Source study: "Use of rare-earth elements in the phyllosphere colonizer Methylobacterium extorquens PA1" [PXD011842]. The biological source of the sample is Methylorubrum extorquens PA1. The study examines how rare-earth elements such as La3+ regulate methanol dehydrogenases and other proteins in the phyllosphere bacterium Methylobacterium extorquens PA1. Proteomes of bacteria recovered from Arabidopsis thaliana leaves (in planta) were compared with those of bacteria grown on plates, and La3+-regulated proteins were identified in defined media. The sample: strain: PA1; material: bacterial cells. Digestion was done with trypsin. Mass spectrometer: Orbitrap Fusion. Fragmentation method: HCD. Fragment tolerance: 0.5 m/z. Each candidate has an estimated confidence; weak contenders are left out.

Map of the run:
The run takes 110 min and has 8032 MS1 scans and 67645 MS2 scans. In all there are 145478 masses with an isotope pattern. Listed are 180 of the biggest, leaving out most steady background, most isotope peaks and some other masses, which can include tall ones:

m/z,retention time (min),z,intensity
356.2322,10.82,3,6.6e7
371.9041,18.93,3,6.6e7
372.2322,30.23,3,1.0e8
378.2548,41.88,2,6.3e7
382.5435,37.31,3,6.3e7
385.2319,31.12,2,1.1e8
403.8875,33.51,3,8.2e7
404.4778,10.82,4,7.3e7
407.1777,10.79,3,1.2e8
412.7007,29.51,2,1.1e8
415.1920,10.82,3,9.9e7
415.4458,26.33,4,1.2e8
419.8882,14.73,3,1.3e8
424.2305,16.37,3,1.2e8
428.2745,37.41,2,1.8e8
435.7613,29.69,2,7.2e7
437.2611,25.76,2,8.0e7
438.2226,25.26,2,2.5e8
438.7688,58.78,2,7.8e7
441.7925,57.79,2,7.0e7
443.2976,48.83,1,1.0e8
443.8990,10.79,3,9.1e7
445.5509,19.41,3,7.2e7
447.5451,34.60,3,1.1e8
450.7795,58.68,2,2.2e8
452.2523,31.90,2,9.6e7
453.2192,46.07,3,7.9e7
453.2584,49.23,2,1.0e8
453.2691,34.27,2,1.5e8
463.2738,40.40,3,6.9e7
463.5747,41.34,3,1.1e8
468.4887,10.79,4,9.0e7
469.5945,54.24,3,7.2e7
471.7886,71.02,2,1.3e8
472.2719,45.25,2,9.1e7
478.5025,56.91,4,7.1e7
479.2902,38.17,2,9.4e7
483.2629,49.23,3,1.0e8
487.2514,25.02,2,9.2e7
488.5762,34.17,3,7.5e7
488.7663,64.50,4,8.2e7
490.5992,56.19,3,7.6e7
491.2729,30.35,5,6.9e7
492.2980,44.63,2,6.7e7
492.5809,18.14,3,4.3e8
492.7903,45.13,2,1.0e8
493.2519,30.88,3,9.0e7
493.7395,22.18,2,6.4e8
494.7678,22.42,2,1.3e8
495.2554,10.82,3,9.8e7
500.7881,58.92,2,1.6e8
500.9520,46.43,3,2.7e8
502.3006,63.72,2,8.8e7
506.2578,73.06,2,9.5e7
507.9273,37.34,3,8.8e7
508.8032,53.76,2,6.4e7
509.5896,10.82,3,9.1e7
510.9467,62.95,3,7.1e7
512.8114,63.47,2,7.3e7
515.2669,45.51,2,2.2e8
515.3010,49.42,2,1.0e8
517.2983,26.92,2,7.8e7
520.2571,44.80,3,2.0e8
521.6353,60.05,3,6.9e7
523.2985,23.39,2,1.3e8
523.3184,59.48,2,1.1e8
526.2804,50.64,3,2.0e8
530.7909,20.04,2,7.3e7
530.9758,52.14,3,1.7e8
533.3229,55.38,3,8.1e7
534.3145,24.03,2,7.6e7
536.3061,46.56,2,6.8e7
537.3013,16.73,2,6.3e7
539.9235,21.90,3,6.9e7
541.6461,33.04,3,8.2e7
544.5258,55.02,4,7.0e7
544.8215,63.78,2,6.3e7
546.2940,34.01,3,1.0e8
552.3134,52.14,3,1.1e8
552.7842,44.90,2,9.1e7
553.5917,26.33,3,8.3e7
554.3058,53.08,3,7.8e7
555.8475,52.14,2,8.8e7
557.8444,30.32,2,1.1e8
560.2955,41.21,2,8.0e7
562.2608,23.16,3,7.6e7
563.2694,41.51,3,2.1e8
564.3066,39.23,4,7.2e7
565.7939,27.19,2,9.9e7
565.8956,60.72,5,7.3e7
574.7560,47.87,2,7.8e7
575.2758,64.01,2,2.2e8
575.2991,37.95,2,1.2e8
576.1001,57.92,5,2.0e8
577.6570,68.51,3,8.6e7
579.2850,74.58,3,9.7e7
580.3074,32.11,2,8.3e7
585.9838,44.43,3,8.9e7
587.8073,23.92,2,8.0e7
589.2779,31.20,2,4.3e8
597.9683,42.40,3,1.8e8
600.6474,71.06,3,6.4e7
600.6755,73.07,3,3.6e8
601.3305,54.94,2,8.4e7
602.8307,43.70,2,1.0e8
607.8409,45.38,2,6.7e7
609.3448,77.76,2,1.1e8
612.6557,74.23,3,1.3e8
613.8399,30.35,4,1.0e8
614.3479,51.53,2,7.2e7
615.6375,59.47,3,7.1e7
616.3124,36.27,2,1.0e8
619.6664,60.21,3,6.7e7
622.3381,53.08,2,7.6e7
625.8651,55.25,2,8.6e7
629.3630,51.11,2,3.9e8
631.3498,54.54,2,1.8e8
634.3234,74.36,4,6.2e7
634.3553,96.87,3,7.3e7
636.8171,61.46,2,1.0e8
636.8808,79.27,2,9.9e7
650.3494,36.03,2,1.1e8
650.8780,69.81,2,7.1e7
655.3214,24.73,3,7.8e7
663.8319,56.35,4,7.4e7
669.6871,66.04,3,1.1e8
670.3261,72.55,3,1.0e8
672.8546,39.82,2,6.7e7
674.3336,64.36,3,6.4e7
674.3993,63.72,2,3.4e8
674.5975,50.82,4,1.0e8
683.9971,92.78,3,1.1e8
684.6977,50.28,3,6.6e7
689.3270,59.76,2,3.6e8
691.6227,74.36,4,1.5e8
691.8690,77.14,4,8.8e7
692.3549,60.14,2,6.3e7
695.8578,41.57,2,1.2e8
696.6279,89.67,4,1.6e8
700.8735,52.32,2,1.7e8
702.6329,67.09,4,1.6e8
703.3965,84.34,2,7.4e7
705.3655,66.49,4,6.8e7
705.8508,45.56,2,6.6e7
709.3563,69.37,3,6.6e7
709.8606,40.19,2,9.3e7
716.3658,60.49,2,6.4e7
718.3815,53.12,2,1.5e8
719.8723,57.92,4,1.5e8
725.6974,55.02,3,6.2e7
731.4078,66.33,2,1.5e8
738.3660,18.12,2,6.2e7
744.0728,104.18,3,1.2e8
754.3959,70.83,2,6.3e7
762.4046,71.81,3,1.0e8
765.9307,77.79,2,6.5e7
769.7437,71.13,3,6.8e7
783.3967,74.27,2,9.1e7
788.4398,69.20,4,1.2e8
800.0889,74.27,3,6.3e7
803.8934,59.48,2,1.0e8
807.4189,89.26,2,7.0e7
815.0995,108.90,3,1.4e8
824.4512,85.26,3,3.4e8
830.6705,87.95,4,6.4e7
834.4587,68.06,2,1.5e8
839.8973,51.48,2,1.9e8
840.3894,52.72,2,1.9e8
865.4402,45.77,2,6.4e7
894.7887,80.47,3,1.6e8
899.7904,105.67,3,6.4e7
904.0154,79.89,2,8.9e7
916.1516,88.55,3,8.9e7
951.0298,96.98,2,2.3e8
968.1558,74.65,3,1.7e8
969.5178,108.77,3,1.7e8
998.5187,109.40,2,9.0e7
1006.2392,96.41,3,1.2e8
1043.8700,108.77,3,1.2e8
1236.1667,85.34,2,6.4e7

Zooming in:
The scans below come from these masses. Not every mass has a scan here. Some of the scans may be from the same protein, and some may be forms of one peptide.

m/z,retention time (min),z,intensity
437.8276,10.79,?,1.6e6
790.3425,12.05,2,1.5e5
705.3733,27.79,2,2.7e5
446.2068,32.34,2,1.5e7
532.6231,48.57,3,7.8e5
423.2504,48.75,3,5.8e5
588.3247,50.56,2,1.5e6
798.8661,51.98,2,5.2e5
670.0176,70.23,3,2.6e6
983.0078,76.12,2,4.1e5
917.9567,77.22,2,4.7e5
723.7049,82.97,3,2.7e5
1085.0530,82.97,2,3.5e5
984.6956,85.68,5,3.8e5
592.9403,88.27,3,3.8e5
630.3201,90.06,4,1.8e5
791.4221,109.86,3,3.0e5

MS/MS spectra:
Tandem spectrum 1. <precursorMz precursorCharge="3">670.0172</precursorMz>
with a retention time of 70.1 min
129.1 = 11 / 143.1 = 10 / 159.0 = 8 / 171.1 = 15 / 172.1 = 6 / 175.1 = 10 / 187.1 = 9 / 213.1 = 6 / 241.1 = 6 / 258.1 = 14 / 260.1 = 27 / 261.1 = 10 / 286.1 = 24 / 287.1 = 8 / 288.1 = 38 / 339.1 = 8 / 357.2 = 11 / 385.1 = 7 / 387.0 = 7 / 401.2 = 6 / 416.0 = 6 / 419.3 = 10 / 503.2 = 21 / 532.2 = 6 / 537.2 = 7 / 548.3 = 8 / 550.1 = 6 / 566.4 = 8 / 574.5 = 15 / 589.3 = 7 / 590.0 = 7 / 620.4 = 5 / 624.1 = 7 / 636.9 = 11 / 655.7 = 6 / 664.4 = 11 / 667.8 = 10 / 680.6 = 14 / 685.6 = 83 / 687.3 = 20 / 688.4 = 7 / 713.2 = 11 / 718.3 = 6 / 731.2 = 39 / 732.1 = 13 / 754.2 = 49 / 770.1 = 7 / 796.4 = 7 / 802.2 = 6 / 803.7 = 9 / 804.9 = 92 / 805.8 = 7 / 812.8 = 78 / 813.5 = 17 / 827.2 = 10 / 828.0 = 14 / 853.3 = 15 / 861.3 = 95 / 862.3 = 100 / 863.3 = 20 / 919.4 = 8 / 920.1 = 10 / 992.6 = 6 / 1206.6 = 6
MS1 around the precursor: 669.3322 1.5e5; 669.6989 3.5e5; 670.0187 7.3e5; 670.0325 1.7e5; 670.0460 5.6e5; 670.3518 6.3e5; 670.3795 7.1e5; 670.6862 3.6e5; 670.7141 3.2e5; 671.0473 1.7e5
Interpretation: no confident match

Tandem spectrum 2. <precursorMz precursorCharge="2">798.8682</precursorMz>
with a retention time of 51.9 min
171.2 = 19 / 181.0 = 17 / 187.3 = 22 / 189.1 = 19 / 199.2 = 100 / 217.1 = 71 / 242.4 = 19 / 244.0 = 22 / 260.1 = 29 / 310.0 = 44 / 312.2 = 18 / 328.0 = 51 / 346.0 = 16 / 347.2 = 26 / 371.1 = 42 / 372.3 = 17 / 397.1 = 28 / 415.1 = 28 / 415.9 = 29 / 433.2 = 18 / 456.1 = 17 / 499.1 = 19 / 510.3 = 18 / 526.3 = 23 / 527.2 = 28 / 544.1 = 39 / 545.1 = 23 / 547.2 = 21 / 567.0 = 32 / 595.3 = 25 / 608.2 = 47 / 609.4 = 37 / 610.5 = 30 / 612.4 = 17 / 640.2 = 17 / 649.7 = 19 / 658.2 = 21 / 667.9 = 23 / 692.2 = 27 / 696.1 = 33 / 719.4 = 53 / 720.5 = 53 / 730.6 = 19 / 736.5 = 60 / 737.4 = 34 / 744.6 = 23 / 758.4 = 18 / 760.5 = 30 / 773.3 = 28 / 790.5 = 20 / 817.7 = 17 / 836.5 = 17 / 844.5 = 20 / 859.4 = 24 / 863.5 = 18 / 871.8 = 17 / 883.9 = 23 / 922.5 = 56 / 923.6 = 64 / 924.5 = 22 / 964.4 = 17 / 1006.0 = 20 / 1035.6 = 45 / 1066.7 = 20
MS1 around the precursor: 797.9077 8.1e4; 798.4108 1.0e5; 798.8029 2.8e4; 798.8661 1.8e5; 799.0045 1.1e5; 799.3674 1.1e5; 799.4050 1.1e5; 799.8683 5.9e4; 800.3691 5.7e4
Interpretation: ESESELSVQGC[Carbamidomethyl]MLK (99%)
Protein: DUF2147 domain-containing protein (BK022_00685, A0A1S1P976, Methylorubrum extorquens)
Peak labels: 189.1 (a2), 199.2 (b2-H2O), 217.1 (b2), 260.1 (y2), 346.0 (b3), 415.1 (b4-H2O), 433.2 (b4), 544.1 (b5-H2O), 608.2 (y5), 736.5 (y6), 737.4 (y6 isotope), 922.5 (y8), 1035.6 (y9)

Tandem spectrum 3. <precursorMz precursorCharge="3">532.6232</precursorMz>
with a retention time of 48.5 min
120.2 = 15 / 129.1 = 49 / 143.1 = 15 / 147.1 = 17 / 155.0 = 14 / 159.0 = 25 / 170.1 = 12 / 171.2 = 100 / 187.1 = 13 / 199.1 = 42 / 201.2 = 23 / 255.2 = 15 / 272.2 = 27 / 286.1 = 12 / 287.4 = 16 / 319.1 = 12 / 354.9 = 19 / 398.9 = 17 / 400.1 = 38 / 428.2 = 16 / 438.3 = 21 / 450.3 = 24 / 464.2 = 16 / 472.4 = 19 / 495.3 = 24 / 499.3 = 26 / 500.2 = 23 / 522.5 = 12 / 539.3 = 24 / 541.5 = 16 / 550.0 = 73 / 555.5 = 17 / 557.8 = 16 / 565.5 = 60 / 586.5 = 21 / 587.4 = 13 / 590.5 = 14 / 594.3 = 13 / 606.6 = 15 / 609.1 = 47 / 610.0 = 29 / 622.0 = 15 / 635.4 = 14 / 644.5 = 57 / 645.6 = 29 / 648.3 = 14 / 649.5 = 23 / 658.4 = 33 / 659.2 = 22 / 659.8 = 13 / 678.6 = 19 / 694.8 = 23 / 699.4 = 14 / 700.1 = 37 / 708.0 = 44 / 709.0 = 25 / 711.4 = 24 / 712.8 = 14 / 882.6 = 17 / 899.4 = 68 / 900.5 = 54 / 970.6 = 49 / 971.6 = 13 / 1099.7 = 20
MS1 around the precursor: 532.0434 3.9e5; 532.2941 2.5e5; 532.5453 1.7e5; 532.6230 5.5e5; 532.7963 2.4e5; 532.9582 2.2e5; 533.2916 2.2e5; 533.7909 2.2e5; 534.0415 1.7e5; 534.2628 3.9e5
Interpretation: VVWLKAPTDDAGAPR (99%)
Protein: DUF2147 domain-containing protein (BK022_00685, A0A1S1P976, Methylorubrum extorquens)
Peak labels: 159.0 (immonium W), 171.2 (a2), 199.1 (b2), 255.2 (y2-NH3), 272.2 (y2), 400.1 (y4), 450.3 (y9++), 550.0 (y11++), 606.6 (y12++), 699.4 (y13++), 711.4 (b14++), 899.4 (y9), 970.6 (y10), 971.6 (y10 isotope)

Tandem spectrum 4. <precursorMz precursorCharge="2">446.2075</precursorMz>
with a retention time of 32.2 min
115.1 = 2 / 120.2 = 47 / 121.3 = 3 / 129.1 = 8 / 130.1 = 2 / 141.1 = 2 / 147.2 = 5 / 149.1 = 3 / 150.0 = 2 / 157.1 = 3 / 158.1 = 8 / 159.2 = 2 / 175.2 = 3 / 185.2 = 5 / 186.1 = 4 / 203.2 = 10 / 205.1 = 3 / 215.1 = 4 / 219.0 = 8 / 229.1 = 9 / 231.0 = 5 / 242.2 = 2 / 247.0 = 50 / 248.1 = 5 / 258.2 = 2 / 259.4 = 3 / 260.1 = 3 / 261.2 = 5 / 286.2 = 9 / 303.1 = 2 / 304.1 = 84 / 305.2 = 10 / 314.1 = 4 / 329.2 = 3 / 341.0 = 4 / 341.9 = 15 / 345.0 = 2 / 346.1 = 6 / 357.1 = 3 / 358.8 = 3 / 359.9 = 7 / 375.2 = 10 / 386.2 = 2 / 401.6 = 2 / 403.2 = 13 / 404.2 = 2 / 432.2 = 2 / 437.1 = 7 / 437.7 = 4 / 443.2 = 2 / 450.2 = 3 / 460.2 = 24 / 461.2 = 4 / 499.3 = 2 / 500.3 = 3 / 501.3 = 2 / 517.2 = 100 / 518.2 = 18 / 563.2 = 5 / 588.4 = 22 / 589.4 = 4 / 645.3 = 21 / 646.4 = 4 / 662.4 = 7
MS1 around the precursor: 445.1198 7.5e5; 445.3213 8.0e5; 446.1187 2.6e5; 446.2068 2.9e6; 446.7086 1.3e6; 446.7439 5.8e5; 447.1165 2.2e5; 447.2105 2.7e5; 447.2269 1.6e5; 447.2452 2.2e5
Interpretation: GDMARGER (35%) or something else (65%)
Protein: Tetratricopeptide TPR_4 (Mchl_4149, B7L121, Methylorubrum extorquens), if the peptide is right
Peak labels: 157.1 (y1-H2O), 158.1 (y1-NH3), 175.2 (y1), 286.2 (b3-H2O or y2-H2O), 304.1 (y2 or b3), 357.1 (b4-H2O), 375.2 (b4), 499.3 (y4-H2O), 500.3 (y4-NH3), 517.2 (y4), 518.2 (y4 isotope), 588.4 (y5 or b6)

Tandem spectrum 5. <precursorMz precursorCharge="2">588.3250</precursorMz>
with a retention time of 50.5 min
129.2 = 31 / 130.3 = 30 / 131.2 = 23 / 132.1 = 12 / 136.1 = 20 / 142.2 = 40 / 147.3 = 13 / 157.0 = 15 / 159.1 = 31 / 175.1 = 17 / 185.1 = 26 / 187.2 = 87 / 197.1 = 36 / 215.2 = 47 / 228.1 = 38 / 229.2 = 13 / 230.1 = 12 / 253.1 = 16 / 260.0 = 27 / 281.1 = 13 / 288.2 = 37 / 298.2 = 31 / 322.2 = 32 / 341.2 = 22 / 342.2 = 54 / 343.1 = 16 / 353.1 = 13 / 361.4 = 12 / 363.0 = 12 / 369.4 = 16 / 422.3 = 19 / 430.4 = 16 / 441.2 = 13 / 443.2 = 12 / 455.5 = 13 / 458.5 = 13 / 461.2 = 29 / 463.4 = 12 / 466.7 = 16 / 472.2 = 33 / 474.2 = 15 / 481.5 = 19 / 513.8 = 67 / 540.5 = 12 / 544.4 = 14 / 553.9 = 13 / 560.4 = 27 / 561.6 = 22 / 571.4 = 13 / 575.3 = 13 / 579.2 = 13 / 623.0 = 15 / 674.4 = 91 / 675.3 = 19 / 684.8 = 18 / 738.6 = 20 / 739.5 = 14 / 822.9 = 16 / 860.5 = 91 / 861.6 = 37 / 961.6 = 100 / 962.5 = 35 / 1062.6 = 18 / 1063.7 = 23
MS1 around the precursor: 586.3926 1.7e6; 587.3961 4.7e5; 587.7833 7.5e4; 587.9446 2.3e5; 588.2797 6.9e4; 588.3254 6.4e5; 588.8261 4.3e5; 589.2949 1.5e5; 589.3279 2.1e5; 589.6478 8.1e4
Interpretation: ITTWNVNSIK (99%)
Protein: Exodeoxyribonuclease III (BK022_16790, A0A1S1P581, Methylorubrum extorquens)
Peak labels: 129.2 (y1-H2O), 147.3 (y1), 159.1 (immonium W), 187.2 (a2), 197.1 (b2-H2O), 215.2 (b2), 288.2 (a3), 298.2 (b3-H2O), 461.2 (y4), 481.5 (y8++), 560.4 (y5), 674.4 (y6), 675.3 (y6 isotope), 860.5 (y7), 861.6 (y7 isotope), 961.6 (y8), 962.5 (y8 isotope), 1062.6 (y9)

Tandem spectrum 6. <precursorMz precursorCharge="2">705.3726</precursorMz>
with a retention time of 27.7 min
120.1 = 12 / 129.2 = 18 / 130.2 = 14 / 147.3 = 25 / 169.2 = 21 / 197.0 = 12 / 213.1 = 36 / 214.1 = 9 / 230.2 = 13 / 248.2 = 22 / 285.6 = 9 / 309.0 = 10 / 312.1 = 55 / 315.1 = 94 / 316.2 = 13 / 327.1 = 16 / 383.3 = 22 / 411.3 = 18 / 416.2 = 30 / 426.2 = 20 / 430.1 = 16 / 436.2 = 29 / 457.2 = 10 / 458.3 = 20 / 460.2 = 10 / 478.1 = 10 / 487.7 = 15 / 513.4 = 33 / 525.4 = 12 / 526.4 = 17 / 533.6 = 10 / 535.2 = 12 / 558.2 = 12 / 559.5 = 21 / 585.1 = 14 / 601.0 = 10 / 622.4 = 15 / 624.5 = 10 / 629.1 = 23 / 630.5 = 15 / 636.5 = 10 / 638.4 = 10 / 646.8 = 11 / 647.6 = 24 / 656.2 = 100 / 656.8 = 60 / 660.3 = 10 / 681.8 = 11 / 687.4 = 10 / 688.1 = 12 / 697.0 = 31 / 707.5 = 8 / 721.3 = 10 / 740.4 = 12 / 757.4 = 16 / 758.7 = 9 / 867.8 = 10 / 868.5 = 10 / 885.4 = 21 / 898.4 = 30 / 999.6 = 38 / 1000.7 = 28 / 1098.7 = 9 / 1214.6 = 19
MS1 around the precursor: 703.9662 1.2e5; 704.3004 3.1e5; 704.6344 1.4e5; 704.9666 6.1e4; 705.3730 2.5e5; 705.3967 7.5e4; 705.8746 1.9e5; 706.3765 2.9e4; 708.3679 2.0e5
Interpretation: VPDVNQQAAATPAK (99%)
Protein: DUF2147 domain-containing protein (BK022_00685, A0A1S1P976, Methylorubrum extorquens)
Peak labels: 147.3 (y1), 169.2 (a2), 197.0 (b2), 312.1 (b3), 315.1 (y3), 383.3 (a4), 411.3 (b4), 416.2 (y4), 525.4 (b5), 558.2 (y6), 656.2 (y13++), 740.4 (y8-NH3), 757.4 (y8), 868.5 (y9-NH3), 885.4 (y9), 999.6 (y10), 1000.7 (y10 isotope), 1098.7 (y11)

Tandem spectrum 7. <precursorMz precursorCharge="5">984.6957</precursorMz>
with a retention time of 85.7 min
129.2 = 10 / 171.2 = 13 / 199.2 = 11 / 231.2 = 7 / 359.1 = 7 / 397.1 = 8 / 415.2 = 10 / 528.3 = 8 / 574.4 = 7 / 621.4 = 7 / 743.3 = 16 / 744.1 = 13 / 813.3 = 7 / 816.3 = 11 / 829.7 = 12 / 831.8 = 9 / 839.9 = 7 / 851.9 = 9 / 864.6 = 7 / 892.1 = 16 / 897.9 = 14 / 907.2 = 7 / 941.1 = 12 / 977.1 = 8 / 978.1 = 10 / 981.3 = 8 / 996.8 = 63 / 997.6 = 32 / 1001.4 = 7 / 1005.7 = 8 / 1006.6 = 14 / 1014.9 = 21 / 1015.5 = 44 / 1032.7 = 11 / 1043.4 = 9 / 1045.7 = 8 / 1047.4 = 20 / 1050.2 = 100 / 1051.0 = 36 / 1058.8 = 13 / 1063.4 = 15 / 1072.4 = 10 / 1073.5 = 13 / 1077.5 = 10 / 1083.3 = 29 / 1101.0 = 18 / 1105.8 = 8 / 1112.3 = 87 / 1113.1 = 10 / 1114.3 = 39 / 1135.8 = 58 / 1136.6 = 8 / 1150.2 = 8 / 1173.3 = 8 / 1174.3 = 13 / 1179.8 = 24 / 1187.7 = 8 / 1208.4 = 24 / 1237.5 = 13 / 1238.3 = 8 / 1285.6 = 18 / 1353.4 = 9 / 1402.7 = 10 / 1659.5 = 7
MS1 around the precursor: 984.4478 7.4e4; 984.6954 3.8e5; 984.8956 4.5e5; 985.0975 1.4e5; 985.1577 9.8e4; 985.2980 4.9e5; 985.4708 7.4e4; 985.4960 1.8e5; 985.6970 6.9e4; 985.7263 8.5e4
Interpretation: unassigned

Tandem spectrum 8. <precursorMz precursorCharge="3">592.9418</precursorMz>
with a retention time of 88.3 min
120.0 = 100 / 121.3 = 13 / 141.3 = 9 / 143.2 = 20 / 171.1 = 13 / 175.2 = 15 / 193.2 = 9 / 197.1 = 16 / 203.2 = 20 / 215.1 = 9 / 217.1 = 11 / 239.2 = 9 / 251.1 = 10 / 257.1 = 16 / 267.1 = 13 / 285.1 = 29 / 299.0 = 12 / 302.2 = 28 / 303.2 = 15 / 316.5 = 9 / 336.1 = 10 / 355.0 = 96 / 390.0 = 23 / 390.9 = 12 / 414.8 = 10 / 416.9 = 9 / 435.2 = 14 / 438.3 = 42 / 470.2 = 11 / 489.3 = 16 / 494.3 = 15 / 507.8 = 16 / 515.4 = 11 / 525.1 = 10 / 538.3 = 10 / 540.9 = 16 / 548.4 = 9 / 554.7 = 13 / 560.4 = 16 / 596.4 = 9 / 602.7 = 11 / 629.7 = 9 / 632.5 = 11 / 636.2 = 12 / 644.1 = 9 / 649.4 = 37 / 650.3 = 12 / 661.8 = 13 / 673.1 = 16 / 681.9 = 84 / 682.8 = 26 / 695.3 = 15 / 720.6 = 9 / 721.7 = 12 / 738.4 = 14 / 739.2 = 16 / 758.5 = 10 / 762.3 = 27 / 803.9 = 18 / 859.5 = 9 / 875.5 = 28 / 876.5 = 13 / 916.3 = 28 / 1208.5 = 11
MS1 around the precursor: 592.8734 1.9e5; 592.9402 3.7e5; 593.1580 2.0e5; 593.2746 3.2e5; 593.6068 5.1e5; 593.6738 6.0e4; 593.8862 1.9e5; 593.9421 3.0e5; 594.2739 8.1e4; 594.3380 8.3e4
Interpretation: unknown

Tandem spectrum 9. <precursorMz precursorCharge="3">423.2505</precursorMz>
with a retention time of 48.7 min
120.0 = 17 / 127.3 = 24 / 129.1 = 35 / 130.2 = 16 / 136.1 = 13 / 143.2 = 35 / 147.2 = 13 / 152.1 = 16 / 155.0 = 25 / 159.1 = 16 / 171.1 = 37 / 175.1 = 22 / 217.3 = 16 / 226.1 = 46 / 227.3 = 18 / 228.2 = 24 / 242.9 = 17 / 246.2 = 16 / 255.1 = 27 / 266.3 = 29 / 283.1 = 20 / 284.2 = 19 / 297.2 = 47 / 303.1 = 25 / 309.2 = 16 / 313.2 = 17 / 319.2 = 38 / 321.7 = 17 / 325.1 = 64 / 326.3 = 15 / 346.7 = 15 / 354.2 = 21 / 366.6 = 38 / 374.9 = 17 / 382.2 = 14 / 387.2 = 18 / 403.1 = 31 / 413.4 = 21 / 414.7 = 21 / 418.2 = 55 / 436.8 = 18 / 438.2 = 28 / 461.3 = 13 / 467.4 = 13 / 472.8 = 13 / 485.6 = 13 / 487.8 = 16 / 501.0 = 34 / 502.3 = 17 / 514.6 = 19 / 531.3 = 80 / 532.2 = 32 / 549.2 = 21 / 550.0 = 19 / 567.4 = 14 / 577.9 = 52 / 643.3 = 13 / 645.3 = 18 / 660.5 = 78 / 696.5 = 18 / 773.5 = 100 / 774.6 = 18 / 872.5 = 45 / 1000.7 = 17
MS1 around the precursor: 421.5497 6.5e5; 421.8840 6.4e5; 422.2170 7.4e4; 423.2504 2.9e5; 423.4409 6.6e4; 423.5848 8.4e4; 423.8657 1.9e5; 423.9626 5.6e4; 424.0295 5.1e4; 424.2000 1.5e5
Interpretation: LGPGAVLELDRK (99%)
Protein: Flagellar motor switch protein FliN (fliY, A0A1S1NV60, Methylorubrum extorquens)
Peak labels: 129.1 (y1-H2O), 143.2 (a2), 147.2 (y1), 152.1 (y2++), 171.1 (b2), 266.3 (y4++), 303.1 (y2), 325.1 (b4), 366.6 (y10+++), 387.2 (y6++), 418.2 (y3), 436.8 (y7++), 472.8 (y8++), 501.0 (y9++), 531.3 (y4), 532.2 (y4 isotope), 549.2 (y10++), 577.9 (y11++), 660.5 (y5), 773.5 (y6), 774.6 (y6 isotope), 872.5 (y7), 1000.7 (y9)

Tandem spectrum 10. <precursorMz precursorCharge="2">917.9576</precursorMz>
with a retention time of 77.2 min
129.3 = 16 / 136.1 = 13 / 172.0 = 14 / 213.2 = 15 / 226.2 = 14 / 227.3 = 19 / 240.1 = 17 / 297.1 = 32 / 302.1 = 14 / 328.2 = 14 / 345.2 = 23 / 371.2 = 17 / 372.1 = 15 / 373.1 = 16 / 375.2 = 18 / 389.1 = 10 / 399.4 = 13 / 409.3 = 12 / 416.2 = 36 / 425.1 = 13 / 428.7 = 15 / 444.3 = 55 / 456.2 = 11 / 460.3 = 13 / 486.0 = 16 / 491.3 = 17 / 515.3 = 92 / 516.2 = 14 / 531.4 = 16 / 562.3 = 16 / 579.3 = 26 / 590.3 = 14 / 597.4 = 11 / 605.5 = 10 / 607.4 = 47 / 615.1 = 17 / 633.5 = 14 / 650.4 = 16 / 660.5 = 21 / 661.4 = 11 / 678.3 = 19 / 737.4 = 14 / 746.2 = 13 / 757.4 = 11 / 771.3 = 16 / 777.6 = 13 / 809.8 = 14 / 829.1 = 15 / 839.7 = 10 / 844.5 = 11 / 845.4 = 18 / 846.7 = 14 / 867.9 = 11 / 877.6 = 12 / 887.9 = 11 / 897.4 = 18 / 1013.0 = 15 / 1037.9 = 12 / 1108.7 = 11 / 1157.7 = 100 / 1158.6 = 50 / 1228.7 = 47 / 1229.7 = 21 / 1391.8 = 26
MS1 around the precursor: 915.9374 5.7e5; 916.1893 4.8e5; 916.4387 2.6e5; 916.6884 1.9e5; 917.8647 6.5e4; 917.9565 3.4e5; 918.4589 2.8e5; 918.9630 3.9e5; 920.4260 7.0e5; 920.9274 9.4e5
Interpretation: FGPAAYAPDVSLMPEAAK (90%)
Protein: Putative metal-dependent hydrolase (TK0001_1260, A0A2N9AKU0, Methylorubrum extorquens)
Peak labels: 129.3 (y1-H2O), 136.1 (immonium Y), 302.1 (b3), 345.2 (a4), 373.1 (b4), 416.2 (a5), 444.3 (b5), 515.3 (y5), 516.2 (y5 isotope), 579.3 (a6 or y11++), 607.4 (b6), 615.1 (y12++), 650.4 (a7), 678.3 (b7), 757.4 (b8-H2O), 844.5 (y17++), 1157.7 (y11), 1158.6 (y11 isotope), 1228.7 (y12), 1229.7 (y12 isotope), 1391.8 (y13)

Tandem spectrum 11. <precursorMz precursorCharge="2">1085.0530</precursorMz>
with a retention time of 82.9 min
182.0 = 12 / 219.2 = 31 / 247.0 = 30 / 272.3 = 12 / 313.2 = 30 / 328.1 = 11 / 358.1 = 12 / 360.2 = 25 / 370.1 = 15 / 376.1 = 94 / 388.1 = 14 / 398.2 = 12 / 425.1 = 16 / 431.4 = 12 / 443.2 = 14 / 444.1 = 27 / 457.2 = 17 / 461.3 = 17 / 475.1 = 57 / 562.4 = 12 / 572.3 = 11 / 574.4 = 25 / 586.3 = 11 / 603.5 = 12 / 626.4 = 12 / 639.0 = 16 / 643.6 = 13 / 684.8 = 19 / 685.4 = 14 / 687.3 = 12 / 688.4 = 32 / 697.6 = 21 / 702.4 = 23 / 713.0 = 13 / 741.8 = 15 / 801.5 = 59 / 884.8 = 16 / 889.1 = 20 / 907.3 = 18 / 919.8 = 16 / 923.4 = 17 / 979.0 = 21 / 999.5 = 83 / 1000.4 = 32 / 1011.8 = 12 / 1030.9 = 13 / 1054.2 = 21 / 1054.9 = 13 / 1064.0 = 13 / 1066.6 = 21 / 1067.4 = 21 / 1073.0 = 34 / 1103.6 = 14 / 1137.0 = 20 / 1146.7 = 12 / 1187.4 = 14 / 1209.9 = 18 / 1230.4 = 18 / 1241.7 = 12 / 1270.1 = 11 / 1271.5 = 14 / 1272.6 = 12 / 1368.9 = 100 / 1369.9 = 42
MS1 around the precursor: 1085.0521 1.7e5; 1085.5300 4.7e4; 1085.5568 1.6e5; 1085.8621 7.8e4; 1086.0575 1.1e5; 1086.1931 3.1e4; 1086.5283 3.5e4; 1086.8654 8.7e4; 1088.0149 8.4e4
Interpretation: DMEVVNLPSGQPTLNLTGGAR (99%)
Protein: Holo-[acyl-carrier-protein] synthase (acpS, A9W511, Methylorubrum extorquens)
Peak labels: 219.2 (a2), 247.0 (b2), 358.1 (b3-H2O), 360.2 (y4), 376.1 (b3), 443.2 (y5-H2O), 457.2 (b4-H2O), 461.3 (y5), 475.1 (b4), 574.4 (y6 or b5), 688.4 (y7 or b6), 801.5 (y8 or b7), 999.5 (y10), 1000.4 (y10 isotope), 1271.5 (y13), 1272.6 (y13 isotope), 1368.9 (y14), 1369.9 (y14 isotope)

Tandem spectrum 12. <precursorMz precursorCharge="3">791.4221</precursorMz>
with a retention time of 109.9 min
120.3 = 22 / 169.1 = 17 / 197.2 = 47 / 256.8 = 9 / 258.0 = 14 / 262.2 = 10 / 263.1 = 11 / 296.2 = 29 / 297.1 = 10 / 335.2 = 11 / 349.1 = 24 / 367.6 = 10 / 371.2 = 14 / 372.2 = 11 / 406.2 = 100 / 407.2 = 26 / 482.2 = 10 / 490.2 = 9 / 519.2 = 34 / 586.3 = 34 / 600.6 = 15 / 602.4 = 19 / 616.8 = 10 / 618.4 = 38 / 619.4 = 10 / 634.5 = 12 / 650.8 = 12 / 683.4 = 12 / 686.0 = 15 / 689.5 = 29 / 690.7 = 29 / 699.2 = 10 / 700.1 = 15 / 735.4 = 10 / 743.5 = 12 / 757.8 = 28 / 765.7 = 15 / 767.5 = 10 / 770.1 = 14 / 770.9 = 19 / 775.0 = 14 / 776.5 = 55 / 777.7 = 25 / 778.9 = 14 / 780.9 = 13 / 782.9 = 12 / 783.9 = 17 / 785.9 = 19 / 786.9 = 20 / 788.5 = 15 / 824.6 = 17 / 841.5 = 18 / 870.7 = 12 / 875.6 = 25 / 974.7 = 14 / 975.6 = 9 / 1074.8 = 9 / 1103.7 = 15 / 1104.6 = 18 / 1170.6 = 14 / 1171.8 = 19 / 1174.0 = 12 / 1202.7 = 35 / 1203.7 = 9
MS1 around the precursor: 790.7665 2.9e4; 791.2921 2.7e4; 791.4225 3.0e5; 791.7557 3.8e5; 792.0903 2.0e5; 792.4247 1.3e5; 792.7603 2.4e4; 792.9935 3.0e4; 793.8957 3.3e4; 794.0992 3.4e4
Interpretation: NAADLEQVFDVPVVVSAVLGSSR (99%)
Protein: Flagellar motor switch protein FliN (fliY, A0A1S1NV60, Methylorubrum extorquens)
Peak labels: 120.3 (immonium F), 262.2 (y2), 406.2 (y4), 407.2 (y4 isotope), 519.2 (y5), 586.3 (y12++), 618.4 (y6), 619.4 (y6 isotope), 689.5 (y7), 700.1 (b13++), 776.5 (y8), 777.7 (y8 isotope), 841.5 (b8), 875.6 (y9), 974.7 (y10), 975.6 (y10 isotope), 1103.7 (b10), 1202.7 (b11), 1203.7 (b11 isotope)

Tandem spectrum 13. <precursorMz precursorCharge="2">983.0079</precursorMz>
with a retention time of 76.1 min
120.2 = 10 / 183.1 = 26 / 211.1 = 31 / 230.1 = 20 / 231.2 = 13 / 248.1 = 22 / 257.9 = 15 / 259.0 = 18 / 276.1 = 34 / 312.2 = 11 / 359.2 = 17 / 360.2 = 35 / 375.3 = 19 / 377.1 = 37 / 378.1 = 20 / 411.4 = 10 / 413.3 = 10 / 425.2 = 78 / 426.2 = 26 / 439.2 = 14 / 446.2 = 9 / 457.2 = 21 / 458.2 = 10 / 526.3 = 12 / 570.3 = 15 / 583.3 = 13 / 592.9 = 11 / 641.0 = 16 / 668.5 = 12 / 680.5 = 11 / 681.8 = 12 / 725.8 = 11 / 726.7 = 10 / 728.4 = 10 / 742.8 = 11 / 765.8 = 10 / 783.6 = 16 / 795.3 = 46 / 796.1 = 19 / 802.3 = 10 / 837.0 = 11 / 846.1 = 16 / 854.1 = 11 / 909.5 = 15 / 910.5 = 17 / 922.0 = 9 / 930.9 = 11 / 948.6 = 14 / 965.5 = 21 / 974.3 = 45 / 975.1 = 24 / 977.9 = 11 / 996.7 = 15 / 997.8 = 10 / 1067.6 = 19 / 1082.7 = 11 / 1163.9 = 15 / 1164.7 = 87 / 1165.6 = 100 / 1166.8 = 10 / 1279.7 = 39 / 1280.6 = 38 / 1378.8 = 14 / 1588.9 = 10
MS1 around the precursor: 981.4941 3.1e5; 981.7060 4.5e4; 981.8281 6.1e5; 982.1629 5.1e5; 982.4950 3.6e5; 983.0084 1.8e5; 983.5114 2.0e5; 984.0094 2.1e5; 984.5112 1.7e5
Interpretation: no peptide assigned

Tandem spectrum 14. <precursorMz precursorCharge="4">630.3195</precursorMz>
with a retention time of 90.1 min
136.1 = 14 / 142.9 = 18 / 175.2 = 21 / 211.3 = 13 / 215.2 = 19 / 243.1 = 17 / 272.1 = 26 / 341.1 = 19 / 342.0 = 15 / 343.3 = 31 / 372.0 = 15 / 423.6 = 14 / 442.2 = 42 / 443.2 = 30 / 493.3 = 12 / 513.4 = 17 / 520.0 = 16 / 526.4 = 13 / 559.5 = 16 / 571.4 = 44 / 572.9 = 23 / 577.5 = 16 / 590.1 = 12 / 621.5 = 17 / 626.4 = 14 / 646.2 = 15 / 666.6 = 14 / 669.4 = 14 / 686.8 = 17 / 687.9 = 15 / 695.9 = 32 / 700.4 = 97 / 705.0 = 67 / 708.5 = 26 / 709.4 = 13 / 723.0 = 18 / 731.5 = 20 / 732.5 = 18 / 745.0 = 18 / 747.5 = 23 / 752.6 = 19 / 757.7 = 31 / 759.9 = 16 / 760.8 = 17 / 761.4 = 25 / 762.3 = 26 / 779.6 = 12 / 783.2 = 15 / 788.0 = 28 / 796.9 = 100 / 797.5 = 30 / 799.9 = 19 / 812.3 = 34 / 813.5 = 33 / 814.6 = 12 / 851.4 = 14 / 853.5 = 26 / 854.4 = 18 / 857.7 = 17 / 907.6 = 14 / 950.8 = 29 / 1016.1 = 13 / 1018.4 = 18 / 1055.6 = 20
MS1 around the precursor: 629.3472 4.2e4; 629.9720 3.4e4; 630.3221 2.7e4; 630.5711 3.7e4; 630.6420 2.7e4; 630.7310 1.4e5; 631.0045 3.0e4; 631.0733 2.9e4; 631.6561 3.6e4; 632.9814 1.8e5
Interpretation: ETPHPSHYSVSDALALIEEVAPR (99%)
Protein: Putative metal-dependent hydrolase (TK0001_1260, A0A2N9AKU0, Methylorubrum extorquens)
Peak labels: 136.1 (immonium Y), 175.2 (y1), 272.1 (y2), 343.3 (y3), 442.2 (y4), 571.4 (y5), 669.4 (b12++), 695.9 (b13-H2O++), 700.4 (y6), 705.0 (b13++), 752.6 (b14-H2O++), 761.4 (b14++), 788.0 (b15-H2O++), 796.9 (b15++), 813.5 (y7), 814.6 (y7 isotope), 853.5 (b16++)

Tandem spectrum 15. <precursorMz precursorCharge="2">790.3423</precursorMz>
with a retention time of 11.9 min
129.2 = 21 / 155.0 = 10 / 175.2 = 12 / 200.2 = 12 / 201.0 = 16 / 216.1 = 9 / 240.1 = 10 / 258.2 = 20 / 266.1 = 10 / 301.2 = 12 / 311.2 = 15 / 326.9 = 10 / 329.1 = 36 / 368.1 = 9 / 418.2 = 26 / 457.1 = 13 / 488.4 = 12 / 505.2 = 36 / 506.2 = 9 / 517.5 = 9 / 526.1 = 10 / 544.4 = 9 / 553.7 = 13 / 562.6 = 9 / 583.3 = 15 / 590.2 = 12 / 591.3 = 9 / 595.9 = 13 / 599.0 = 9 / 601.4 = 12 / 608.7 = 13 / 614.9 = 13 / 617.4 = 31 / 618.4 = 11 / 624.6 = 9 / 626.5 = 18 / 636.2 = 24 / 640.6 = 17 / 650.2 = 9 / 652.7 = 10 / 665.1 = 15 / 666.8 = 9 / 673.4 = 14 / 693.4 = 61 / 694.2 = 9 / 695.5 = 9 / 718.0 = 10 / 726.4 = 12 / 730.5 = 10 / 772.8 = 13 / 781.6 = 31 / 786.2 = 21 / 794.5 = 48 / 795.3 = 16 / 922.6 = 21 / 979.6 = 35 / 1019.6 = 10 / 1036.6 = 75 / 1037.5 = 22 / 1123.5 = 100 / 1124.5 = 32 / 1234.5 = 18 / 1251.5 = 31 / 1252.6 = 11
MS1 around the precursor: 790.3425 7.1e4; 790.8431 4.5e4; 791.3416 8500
Interpretation: AGAEQSGGQTGMSGGER (99%)
Protein: Tetratricopeptide TPR_4 (Mchl_4149, B7L121, Methylorubrum extorquens)
Peak labels: 129.2 (b2), 175.2 (y1), 200.2 (b3), 301.2 (a4), 311.2 (b4-H2O), 329.1 (b4), 418.2 (y4), 457.1 (b5), 505.2 (y5), 506.2 (y5 isotope), 526.1 (b6-H2O), 544.4 (b6), 583.3 (b7-H2O), 601.4 (b7), 617.4 (y13-H2O++), 626.5 (y13++), 636.2 (y6), 693.4 (y7), 694.2 (y7 isotope), 726.4 (y15++), 781.6 (parent-H2O++), 786.2 (b9), 794.5 (y8), 795.3 (y8 isotope), 922.6 (y9), 979.6 (y10), 1036.6 (y11), 1037.5 (y11 isotope), 1123.5 (y12), 1124.5 (y12 isotope), 1234.5 (y13-NH3), 1251.5 (y13), 1252.6 (y13 isotope)

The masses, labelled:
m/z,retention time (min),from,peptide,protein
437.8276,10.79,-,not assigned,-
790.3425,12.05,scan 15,AGAEQSGGQTGMSGGER,Tetratricopeptide TPR_4 (B7L121)
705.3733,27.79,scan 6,VPDVNQQAAATPAK,DUF2147 domain-containing protein (A0A1S1P976)
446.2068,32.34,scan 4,GDMARGER (only a guess),"Tetratricopeptide TPR_4 (B7L121), if the peptide is right"
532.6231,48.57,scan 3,VVWLKAPTDDAGAPR,DUF2147 domain-containing protein (A0A1S1P976)
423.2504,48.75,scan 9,LGPGAVLELDRK,fliY
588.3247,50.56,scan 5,ITTWNVNSIK,Exodeoxyribonuclease III (A0A1S1P581)
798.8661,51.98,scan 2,ESESELSVQGC[Carbamidomethyl]MLK,DUF2147 domain-containing protein (A0A1S1P976)
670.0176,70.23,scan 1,not assigned,-
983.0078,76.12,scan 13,not assigned,-
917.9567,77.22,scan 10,FGPAAYAPDVSLMPEAAK,Putative metal-dependent hydrolase (A0A2N9AKU0)
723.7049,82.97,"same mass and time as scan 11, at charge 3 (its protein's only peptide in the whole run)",DMEVVNLPSGQPTLNLTGGAR,acpS (rests on one peptide)
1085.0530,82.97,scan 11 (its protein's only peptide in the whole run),DMEVVNLPSGQPTLNLTGGAR,acpS (rests on one peptide)
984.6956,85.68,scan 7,not assigned,-
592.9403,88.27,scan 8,not assigned,-
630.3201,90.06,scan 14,ETPHPSHYSVSDALALIEEVAPR,Putative metal-dependent hydrolase (A0A2N9AKU0)
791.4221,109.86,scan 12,NAADLEQVFDVPVVVSAVLGSSR,fliY

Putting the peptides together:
- Scans 2, 3 and 6: 3 peptides of DUF2147 domain-containing protein (BK022_00685, A0A1S1P976, Methylorubrum extorquens). These scans cover residues 52-66, 117-130 and 141-154 of its 170 residues.
- Scans 9 and 12: 2 peptides of Flagellar motor switch protein FliN (fliY, A0A1S1NV60, Methylorubrum extorquens). These scans cover residues 35-57 and 66-77 of its 115 residues.
- Scans 10 and 14: 2 peptides of Putative metal-dependent hydrolase (TK0001_1260, A0A2N9AKU0, Methylorubrum extorquens). These scans cover residues 180-197 and 213-235 of its 272 residues.